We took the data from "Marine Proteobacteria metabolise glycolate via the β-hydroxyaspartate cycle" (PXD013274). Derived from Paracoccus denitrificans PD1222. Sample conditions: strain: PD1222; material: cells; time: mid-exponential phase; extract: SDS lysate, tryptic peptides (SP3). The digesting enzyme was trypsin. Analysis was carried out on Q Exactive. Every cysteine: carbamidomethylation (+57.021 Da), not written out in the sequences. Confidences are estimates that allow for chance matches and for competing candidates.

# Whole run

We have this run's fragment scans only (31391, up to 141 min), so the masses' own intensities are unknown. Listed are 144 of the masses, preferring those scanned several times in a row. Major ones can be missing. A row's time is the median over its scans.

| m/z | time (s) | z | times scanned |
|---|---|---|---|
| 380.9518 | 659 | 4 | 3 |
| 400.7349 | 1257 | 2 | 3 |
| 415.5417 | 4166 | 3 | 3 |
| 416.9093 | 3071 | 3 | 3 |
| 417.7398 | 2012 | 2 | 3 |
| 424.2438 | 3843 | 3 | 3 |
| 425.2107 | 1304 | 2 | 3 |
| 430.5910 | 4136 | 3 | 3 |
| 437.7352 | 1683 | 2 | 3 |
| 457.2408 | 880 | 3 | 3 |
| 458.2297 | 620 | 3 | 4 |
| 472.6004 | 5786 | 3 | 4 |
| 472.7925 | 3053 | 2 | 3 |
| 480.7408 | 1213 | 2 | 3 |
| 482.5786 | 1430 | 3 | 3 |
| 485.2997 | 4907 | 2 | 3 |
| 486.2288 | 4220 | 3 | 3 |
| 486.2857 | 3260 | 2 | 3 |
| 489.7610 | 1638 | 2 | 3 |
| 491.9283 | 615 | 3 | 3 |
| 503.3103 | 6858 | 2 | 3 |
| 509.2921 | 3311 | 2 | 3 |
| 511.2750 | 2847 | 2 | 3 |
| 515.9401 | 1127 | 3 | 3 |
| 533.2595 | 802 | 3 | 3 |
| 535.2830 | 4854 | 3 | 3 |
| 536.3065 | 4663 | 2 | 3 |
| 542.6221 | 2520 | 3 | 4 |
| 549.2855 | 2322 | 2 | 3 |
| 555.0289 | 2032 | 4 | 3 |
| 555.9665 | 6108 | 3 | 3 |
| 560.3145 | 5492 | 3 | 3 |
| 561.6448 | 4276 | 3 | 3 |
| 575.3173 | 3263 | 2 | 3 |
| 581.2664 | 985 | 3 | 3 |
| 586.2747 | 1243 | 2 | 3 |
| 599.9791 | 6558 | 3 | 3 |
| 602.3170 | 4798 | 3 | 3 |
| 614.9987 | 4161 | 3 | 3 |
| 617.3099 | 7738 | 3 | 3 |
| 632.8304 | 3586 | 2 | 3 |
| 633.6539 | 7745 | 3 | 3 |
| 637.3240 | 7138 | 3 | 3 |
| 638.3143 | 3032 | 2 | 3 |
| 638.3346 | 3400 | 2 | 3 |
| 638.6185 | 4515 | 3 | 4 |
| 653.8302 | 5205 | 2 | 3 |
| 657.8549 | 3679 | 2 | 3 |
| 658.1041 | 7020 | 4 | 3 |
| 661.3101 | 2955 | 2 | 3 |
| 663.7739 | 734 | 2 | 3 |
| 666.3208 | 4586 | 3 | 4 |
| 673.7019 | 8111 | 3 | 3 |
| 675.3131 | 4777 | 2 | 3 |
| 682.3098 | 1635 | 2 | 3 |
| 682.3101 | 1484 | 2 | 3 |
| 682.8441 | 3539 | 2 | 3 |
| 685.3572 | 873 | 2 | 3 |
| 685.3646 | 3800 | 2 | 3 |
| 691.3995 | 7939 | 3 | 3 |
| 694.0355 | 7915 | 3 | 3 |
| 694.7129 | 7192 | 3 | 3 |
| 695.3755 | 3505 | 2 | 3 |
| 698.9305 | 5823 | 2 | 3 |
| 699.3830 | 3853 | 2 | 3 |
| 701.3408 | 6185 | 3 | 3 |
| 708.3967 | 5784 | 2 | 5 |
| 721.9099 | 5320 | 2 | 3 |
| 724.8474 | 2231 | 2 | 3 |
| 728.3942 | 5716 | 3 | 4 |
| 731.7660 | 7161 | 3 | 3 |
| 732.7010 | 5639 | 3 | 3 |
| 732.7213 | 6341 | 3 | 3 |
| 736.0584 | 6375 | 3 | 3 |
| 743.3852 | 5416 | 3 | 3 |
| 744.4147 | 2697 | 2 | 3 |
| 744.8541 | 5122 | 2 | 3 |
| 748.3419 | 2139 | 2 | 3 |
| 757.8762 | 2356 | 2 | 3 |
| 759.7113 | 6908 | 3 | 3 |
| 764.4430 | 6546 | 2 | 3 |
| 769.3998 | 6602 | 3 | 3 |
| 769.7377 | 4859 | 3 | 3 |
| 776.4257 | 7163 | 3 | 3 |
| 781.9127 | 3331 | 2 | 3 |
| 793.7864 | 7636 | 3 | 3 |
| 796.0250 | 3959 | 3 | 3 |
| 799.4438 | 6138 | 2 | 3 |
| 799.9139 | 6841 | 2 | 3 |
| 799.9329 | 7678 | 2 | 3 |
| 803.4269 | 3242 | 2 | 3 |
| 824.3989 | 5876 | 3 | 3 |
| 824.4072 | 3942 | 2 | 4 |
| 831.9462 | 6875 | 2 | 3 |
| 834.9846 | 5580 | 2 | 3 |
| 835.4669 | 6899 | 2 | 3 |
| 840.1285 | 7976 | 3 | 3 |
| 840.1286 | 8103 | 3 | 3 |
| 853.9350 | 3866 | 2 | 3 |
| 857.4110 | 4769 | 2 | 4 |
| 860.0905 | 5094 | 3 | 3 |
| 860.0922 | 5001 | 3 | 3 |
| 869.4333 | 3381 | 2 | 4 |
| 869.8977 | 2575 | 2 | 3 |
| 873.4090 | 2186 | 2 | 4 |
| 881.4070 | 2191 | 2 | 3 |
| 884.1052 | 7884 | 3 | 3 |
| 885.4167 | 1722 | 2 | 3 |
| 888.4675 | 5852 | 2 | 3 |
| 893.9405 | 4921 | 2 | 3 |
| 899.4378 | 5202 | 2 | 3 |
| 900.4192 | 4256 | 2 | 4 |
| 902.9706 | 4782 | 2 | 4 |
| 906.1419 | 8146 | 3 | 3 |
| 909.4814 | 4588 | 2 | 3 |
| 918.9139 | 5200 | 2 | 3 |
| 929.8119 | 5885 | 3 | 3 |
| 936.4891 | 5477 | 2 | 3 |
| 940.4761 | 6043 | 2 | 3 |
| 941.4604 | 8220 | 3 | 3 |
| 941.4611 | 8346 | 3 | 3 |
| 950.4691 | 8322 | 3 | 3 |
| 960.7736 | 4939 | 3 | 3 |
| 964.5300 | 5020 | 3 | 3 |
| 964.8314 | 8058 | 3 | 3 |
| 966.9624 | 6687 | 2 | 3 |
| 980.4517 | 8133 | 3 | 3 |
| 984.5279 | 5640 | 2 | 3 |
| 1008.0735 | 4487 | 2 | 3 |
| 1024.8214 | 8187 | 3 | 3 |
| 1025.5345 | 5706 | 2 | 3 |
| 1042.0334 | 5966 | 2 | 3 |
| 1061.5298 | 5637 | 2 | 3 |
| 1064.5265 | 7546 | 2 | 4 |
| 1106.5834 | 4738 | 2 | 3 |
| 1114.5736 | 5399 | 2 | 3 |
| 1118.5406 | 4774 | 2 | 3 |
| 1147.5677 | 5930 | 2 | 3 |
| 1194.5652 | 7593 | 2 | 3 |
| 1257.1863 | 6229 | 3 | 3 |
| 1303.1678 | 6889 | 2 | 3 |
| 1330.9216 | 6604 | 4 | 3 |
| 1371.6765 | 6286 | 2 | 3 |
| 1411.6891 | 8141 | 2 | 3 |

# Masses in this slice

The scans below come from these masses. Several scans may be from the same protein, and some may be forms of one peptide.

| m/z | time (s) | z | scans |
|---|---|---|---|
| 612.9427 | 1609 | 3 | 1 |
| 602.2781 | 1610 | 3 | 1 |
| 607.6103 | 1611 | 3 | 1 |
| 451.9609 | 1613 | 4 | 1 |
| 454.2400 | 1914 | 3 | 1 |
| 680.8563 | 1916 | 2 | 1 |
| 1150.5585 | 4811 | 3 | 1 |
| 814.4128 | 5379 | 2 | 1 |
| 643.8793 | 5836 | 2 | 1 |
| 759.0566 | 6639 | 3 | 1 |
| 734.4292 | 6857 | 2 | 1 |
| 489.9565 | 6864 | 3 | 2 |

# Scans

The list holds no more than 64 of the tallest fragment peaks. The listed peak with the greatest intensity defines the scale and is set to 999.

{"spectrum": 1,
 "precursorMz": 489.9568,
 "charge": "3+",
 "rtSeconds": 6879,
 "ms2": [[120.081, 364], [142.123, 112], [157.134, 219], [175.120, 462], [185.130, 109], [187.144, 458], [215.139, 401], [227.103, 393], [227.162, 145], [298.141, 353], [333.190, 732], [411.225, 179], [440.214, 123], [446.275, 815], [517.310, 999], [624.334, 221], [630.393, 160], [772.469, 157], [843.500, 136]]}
Candidate: LTPEAIAAALALGTR
ID confidence: 99%
Lower-ranked matches: nothing close
Peak labels: {"157.134": "int AI-CO", "175.120": "y1+", "185.130": "int AI", "187.144": "a2+", "215.139": "b2+", "227.103": "int PE", "298.141": "int PEA", "333.190": "y3+", "411.225": "int PEAI", "446.275": "y4+", "517.310": "y5+", "630.393": "y6+", "772.469": "y8+", "843.500": "y9+"}

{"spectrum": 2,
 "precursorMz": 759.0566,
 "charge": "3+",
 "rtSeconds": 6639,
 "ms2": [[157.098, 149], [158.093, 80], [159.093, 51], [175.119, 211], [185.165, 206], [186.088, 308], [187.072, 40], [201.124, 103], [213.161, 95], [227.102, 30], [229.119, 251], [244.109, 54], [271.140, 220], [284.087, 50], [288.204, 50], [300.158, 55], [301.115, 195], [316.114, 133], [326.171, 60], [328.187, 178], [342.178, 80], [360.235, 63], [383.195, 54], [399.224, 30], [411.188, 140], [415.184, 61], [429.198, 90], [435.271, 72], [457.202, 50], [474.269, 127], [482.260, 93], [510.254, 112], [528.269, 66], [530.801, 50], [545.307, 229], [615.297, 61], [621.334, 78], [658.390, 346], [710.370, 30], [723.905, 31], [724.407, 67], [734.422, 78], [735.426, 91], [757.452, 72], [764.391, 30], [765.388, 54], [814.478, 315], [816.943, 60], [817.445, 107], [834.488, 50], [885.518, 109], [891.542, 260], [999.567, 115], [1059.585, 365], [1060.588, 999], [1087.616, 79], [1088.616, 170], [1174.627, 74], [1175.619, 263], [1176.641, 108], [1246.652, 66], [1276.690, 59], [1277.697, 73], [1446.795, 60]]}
Candidate: VEVADTIGAGDTFNAGVLAALDR
ID confidence: 99%
Lower-ranked matches: nothing close
Peak labels: {"158.093": "y1-NH3+", "175.119": "y1+", "186.088": "int GAG", "201.124": "a2+", "229.119": "b2+", "300.158": "int EVA", "301.115": "int GAGD", "328.187": "b3+", "342.178": "int NAGV", "399.224": "b4+", "415.184": "int EVAD", "474.269": "y4+", "545.307": "y5+", "615.297": "b6+", "658.390": "y6+", "710.370": "y14++", "757.452": "y7+", "765.388": "y16-H2O++", "814.478": "y8+", "885.518": "y9+", "999.567": "y10+"}

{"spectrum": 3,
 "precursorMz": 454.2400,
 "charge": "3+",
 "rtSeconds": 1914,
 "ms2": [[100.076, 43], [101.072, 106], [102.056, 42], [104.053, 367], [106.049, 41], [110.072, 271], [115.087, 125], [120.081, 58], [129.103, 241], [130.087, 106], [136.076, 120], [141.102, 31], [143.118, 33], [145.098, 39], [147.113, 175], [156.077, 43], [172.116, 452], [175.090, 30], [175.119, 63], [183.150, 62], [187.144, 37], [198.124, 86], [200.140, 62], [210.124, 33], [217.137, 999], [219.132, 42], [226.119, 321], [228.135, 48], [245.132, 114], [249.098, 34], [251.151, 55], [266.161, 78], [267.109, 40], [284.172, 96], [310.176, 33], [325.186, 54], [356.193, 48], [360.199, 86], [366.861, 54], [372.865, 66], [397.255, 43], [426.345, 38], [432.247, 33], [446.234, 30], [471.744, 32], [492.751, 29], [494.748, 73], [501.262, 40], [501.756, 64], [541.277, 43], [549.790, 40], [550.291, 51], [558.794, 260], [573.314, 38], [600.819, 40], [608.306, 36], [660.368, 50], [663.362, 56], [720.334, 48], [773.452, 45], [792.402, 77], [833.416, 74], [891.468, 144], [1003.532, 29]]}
Candidate: MLPQVEHELHK
ID confidence: 99%
Lower-ranked matches: nothing close
Peak labels: {"101.072": "Imm-Q", "102.056": "Imm-E", "104.053": "Imm-M", "110.072": "Imm-H", "129.103": "y1-H2O+", "130.087": "y1-NH3+", "147.113": "y1+", "198.124": "int PQ-CO", "200.140": "int QV-CO", "217.137": "a2+", "226.119": "int PQ", "228.135": "int QV", "245.132": "b2+", "249.098": "int EH-H2O", "251.151": "int LH", "266.161": "y2-H2O+", "267.109": "int EH", "284.172": "y2+", "325.186": "int PQV", "372.865": "y9+++", "397.255": "y3+", "446.234": "y7++", "501.262": "y8-H2O++", "501.756": "y8-NH3++", "549.790": "y9-H2O++", "550.291": "y9-H2O++ isotope", "558.794": "y9++", "663.362": "y5+", "720.334": "int PQVEHE", "792.402": "y6+", "891.468": "y7+"}

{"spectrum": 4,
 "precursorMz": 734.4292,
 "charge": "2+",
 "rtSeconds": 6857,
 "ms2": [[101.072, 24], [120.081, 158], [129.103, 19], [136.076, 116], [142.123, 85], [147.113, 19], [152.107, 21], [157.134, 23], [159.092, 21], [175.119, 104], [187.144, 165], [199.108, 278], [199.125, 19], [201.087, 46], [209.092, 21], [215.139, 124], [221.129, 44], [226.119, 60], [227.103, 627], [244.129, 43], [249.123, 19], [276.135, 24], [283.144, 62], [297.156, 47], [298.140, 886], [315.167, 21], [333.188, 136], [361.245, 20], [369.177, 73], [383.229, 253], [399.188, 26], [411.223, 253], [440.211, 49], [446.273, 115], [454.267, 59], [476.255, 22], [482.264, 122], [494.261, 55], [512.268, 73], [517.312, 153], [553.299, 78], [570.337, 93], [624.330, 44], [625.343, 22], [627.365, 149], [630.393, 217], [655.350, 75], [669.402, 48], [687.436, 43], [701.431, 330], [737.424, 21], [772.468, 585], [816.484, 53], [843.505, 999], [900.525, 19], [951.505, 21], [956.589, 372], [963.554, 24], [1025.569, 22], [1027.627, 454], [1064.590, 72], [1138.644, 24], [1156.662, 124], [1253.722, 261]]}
Same neutral mass as scan 1, at another charge and at about the same time. The peaks in common include scan 1's b2+, y1+, y3+, y4+, y5+, y6+, y8+ and y9+.
Candidate: LTPEAIAAALALGTR
ID confidence: 99%
Lower-ranked matches: nothing close
Peak labels: {"175.119": "y1+", "187.144": "a2+", "199.108": "int TP", "201.087": "int EA", "209.092": "int PE-H2O", "215.139": "b2+", "227.103": "int PE", "298.140": "int PEA", "333.188": "y3+", "399.188": "int TPEA", "411.223": "int PEAI", "446.273": "y4+", "482.264": "int PEAIA", "494.261": "b5-H2O+", "512.268": "b5+", "517.312": "y5+", "553.299": "int PEAIAA", "627.365": "y13++", "630.393": "y6+", "701.431": "y7+", "772.468": "y8+", "843.505": "y9+", "956.589": "y10+", "1027.627": "y11+", "1156.662": "y12+", "1253.722": "y13+"}

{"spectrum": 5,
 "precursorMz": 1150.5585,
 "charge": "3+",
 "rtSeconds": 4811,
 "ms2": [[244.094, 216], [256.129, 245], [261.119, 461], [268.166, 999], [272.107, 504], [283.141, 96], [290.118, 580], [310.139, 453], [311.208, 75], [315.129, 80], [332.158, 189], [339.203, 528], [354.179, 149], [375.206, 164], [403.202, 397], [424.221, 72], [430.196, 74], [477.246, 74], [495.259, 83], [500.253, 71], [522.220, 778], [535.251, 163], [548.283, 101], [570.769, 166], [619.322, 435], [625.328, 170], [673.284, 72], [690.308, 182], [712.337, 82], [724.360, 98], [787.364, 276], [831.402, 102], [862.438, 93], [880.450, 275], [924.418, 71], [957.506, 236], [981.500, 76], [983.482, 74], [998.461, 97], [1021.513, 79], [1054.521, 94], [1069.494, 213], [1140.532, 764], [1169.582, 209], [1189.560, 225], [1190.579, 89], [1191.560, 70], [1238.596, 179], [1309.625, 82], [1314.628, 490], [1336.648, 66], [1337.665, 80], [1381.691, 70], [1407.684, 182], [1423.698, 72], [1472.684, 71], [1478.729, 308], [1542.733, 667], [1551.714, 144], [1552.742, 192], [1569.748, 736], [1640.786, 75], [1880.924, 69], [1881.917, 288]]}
Candidate: ASMLPPDPDPPAPNAAPVAAPGTPAATQGVTQEANQ
ID confidence: 90%
Lower-ranked matches: nothing close
Peak labels: {"244.094": "y2-NH3+", "256.129": "int PGT", "261.119": "y2+", "268.166": "int APV", "272.107": "b3-H2O+", "283.141": "int APN", "290.118": "b3+", "310.139": "int PPD", "315.129": "y3-NH3+", "332.158": "y3+", "339.203": "int AAPV", "354.179": "int APNA", "375.206": "a4+", "403.202": "b4+", "424.221": "int PGTPA", "430.196": "int TQEA", "477.246": "int PPAPN", "495.259": "int PGTPAA", "500.253": "b5+", "522.220": "int PPDPD", "548.283": "int PPAPNA", "673.284": "y6-NH3+", "690.308": "y6+", "712.337": "b7+", "924.418": "b9+", "1189.560": "b12+", "1314.628": "y13+", "1472.684": "y15+", "1542.733": "b16+", "1551.714": "y16-H2O+", "1552.742": "y16-NH3+", "1569.748": "y16+", "1640.786": "y17+", "1880.924": "b20+"}

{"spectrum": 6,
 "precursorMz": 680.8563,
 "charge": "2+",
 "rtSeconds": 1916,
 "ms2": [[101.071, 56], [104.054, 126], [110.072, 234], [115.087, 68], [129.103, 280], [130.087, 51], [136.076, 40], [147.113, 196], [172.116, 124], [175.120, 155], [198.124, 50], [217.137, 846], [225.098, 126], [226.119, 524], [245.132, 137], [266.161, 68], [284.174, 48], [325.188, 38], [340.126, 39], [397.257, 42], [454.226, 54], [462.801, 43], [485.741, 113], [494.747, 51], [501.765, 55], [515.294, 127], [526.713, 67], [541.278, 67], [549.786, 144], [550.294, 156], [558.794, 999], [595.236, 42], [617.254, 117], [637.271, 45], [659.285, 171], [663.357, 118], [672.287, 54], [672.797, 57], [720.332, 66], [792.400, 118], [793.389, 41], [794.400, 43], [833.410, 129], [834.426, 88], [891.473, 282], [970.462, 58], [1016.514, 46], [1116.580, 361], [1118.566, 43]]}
The same neutral mass as scan 3, in a different charge state and at about the same time. The peaks in common include that scan's b2+, y1+, y2+, y3+, y5+, y6+, y7+ and y9++.
Candidate: MLPQVEHELHK
ID confidence: 99%
Lower-ranked matches: nothing close
Peak labels: {"101.071": "Imm-Q", "104.054": "Imm-M", "110.072": "Imm-H", "129.103": "y1-H2O+", "130.087": "y1-NH3+", "147.113": "y1+", "198.124": "int PQ-CO", "217.137": "a2+", "226.119": "int PQ", "245.132": "b2+", "266.161": "y2-H2O+", "284.174": "y2+", "325.188": "int PQV", "397.257": "y3+", "454.226": "int PQVE", "549.786": "y9-H2O++", "558.794": "y9++", "663.357": "y5+", "720.332": "int PQVEHE", "792.400": "y6+", "891.473": "y7+", "1116.580": "y9+"}

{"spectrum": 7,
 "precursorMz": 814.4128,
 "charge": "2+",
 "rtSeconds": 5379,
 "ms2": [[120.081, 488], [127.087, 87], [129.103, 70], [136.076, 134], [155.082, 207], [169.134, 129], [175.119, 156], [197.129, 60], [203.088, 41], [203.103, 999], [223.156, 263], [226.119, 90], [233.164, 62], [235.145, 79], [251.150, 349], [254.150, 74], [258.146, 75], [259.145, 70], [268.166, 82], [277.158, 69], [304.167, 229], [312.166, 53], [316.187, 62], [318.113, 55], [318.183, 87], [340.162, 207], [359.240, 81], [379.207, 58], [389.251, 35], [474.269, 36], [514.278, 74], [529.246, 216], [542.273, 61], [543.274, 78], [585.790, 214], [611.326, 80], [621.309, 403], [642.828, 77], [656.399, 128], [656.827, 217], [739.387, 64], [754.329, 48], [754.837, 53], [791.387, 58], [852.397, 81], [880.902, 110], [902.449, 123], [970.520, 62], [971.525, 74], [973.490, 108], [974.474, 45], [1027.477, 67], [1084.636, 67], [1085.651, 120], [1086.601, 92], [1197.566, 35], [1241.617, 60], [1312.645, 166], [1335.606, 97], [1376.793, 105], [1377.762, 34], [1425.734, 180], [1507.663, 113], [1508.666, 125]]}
Candidate: PGANPPWAHELAALPS
ID confidence: 99%
Lower-ranked matches: nothing close
Peak labels: {"127.087": "a2+", "155.082": "b2+", "203.103": "y2+", "226.119": "b3+", "312.166": "a4+", "316.187": "y3+", "340.162": "b4+", "529.246": "b10++", "585.790": "b11++", "621.309": "b12++", "656.827": "b13++", "791.387": "b8+", "1241.617": "b12+", "1312.645": "b13+", "1425.734": "b14+"}

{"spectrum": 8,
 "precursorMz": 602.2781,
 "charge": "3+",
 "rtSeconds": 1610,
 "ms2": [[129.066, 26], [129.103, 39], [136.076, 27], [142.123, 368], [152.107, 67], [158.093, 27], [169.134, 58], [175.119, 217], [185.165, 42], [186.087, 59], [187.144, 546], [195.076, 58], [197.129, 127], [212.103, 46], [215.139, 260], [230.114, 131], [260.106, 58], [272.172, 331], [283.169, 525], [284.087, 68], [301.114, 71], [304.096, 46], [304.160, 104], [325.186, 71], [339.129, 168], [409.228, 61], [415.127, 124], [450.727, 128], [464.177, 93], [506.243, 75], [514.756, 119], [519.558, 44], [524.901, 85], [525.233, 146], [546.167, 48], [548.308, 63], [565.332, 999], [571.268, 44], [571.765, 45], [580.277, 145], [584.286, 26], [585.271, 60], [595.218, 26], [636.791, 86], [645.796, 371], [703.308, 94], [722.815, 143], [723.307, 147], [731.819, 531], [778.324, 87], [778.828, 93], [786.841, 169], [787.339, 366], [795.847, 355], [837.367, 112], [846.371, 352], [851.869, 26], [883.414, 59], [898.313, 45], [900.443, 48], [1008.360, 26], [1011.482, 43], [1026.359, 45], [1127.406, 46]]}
Candidate: ITQGDMMQGYDHRPR
ID confidence: 99%
Lower-ranked matches: nothing close
Peak labels: {"136.076": "Imm-Y", "158.093": "y1-NH3+", "175.119": "y1+", "186.087": "int QG", "187.144": "a2+", "197.129": "b2-H2O+", "212.103": "int TQ-H2O", "215.139": "b2+", "230.114": "int TQ", "260.106": "int MQ", "272.172": "y2+", "283.169": "y4++", "301.114": "int QGD", "304.096": "int GDM", "325.186": "b3-H2O+", "450.727": "y7++", "464.177": "int QGYD", "506.243": "y8-NH3++", "514.756": "y8++", "548.308": "y4-NH3+", "565.332": "y4+", "571.268": "y9-H2O++", "571.765": "y9-NH3++", "580.277": "y9++", "636.791": "y10-H2O++", "645.796": "y10++", "703.308": "y11++", "722.815": "y12-H2O++", "723.307": "y12-NH3++", "731.819": "y12++", "786.841": "y13-H2O++", "787.339": "y13-NH3++", "795.847": "y13++", "837.367": "y14-H2O++", "846.371": "y14++", "883.414": "y7-NH3+", "900.443": "y7+", "1011.482": "y8-NH3+"}

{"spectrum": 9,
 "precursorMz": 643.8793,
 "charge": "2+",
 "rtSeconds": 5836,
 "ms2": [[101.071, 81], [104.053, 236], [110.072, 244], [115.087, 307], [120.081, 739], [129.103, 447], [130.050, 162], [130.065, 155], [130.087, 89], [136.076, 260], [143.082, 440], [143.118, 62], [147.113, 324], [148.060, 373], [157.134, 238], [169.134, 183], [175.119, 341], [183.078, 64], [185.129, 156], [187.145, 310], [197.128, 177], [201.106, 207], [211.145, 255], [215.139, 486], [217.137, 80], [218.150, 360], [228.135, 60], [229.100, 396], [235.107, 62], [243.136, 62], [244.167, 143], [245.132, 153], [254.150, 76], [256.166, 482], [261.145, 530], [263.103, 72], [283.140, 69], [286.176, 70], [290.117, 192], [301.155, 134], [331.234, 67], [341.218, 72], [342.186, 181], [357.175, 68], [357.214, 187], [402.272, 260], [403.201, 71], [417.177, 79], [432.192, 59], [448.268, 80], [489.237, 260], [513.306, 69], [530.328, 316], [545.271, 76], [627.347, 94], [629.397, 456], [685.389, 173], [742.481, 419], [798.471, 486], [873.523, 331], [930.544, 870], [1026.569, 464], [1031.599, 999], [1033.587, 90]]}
Candidate: AAITGMLVQALAK
ID confidence: 99%
Lower-ranked matches: nothing close
Peak labels: {"101.071": "Imm-Q", "104.053": "Imm-M", "115.087": "a2+", "129.103": "y1-H2O+", "130.087": "y1-NH3+", "143.082": "b2+", "147.113": "y1+", "157.134": "int AI-CO", "185.129": "int AI", "187.145": "int IT-CO", "197.128": "int IT-H2O", "215.139": "int IT", "217.137": "int ML-CO", "218.150": "y2+", "228.135": "int VQ", "245.132": "int ML", "256.166": "b3+", "286.176": "int AIT", "290.117": "int TGM", "331.234": "y3+", "341.218": "int LVQ", "357.214": "b4+", "402.272": "y4+", "403.201": "int ITGM", "513.306": "y5-NH3+", "530.328": "y5+", "545.271": "b6+", "629.397": "y6+", "742.481": "y7+", "873.523": "y8+", "930.544": "y9+", "1031.599": "y10+"}

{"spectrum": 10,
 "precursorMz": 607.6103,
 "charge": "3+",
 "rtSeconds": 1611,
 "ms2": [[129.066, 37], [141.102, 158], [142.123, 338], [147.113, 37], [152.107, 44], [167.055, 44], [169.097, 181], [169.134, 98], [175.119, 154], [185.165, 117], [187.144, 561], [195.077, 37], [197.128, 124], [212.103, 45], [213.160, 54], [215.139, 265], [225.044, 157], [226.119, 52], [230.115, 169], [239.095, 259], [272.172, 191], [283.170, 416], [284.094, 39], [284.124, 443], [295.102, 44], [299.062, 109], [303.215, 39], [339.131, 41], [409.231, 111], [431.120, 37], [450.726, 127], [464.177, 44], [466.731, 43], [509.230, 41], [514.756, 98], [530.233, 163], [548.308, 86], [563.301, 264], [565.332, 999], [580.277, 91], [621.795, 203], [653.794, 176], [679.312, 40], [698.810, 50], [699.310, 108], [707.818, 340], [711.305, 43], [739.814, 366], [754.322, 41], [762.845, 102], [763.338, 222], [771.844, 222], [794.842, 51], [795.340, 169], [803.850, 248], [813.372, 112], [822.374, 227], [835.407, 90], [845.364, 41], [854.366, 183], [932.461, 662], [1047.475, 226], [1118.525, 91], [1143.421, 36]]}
Against scan 8, the neutral mass is about 16.00 Da heavier. The peaks in common include scan 8's b2+, y1+, y2+, y4+, y4++, y7++, y8++ and y9++. Moved by the same mass, divided by the ion's charge: that scan's y10++ to 653.794, y11++ to 711.305, y12++ to 739.814, y13++ to 803.850, y14++ to 854.366.
Candidate: ITQGDM(+15.99)MQGYDHRPR
ID confidence: 95%
Lower-ranked matches: ITQGDMM(+15.99)QGYDHRPR, 5%
The peaks do not settle the modification site.
Peak labels, taking the likeliest candidate: {"175.119": "y1+", "187.144": "a2+", "197.128": "b2-H2O+", "212.103": "int TQ-H2O", "215.139": "b2+", "230.115": "int TQ", "272.172": "y2+", "283.170": "y4++", "450.726": "y7++", "464.177": "int QGYD", "514.756": "y8++", "548.308": "y4-NH3+", "565.332": "y4+", "580.277": "y9++", "621.795": "y10-CH4SO++", "653.794": "y10++", "679.312": "y11-CH4SO++", "707.818": "y12-CH4SO++", "711.305": "y11++", "739.814": "y12++", "771.844": "y13-CH4SO++", "794.842": "y13-H2O++", "795.340": "y13-NH3++", "803.850": "y13++", "822.374": "y14-CH4SO++", "845.364": "y14-H2O++", "854.366": "y14++"}

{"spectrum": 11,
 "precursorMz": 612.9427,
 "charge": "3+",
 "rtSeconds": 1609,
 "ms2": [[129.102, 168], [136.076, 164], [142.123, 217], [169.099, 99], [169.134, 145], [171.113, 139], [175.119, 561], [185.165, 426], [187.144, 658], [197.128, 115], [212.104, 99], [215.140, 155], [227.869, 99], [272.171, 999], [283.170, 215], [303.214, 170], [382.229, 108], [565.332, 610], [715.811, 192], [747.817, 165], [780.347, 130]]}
Relative to scan 10, the neutral mass is about 16.00 Da heavier. Recurring here: that scan's b2+, y1+, y2+, y4+ and y4++. Moved by the same mass, divided by the ion's charge: that scan's y12++ to 747.817.
Candidate: ITQGDM(+15.99)M(+15.99)QGYDHRPR
ID confidence: 90%
Lower-ranked matches: nothing close
Peak labels: {"136.076": "Imm-Y", "175.119": "y1+", "187.144": "a2+", "197.128": "b2-H2O+", "215.140": "b2+", "272.171": "y2+", "283.170": "y4++", "565.332": "y4+", "715.811": "y12-CH4SO++", "747.817": "y12++"}

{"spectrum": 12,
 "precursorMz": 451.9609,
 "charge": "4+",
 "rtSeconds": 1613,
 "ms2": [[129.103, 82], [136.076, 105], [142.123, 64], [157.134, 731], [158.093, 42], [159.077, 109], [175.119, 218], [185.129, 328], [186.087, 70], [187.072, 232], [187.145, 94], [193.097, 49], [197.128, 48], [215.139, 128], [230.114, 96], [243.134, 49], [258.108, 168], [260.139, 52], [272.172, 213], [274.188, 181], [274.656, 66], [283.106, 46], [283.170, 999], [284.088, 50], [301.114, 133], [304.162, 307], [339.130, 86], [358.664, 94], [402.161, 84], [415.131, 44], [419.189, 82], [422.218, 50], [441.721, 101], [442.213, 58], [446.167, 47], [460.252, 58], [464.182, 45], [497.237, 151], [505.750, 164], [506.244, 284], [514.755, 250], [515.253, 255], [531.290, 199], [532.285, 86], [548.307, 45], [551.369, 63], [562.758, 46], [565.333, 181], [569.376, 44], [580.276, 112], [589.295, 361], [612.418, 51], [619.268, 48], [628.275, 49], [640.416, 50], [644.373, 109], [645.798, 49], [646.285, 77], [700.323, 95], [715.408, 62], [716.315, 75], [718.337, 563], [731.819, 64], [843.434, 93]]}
Same neutral mass as scan 8, at another charge and at about the same time. The peaks in common include that scan's y1+, y2+, y4+, y4++, y8++, y9++, y10++ and y12++.
Candidate: ITQGDMMQGYDHRPR
ID confidence: 99%
Lower-ranked matches: nothing close
Peak labels: {"136.076": "Imm-Y", "158.093": "y1-NH3+", "175.119": "y1+", "186.087": "int QG", "187.145": "a2+", "197.128": "b2-H2O+", "215.139": "b2+", "230.114": "int TQ", "272.172": "y2+", "274.656": "y4-NH3++", "283.170": "y4++", "301.114": "int QGD", "402.161": "int TQGD", "422.218": "y6++", "441.721": "y7-H2O++", "442.213": "y7-NH3++", "497.237": "b5-H2O+", "505.750": "y8-H2O++", "506.244": "y8-NH3++", "514.755": "y8++", "515.253": "y8++ isotope", "548.307": "y4-NH3+", "565.333": "y4+", "580.276": "y9++", "628.275": "b6-H2O+", "645.798": "y10++", "646.285": "b6+", "731.819": "y12++"}

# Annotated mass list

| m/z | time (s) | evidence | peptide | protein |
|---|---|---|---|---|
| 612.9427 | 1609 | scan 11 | ITQGDM(+15.99)M(+15.99)QGYDHRPR | Uncharacterized protein 2 in cox locus (P08302) |
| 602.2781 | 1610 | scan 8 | ITQGDMMQGYDHRPR | Uncharacterized protein 2 in cox locus (P08302) |
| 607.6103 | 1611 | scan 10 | ITQGDM(+15.99)MQGYDHRPR (site uncertain) | Uncharacterized protein 2 in cox locus (P08302) |
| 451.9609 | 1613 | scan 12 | ITQGDMMQGYDHRPR | Uncharacterized protein 2 in cox locus (P08302) |
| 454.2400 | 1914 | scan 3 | MLPQVEHELHK | Uncharacterized protein 2 in cox locus (P08302) |
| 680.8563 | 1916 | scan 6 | MLPQVEHELHK | Uncharacterized protein 2 in cox locus (P08302) |
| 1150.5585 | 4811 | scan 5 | ASMLPPDPDPPAPNAAPVAAPGTPAATQGVTQEANQ | Uncharacterized protein 2 in cox locus (P08302) |
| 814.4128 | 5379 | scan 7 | PGANPPWAHELAALPS | PfkB domain protein (A1B686) |
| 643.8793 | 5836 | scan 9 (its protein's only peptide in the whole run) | AAITGMLVQALAK | Biotin transporter (A1BC49) (rests on one peptide) |
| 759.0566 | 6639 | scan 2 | VEVADTIGAGDTFNAGVLAALDR | PfkB domain protein (A1B686) |
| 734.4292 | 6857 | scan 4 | LTPEAIAAALALGTR | PfkB domain protein (A1B686) |
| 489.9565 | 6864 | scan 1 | LTPEAIAAALALGTR | PfkB domain protein (A1B686) |

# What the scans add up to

- Scans 1, 2, 4 and 7: 3 peptides of PfkB domain protein (Pden_2946, A1B686). These scans cover residues 234-256, 268-282 and 291-306 of its 306 residues.
- Scans 3, 5, 6, 8, 10, 11 and 12: 3 peptides of Uncharacterized protein 2 in cox locus (P08302). These scans cover residues 1-11 and 39-89 of its 89 residues.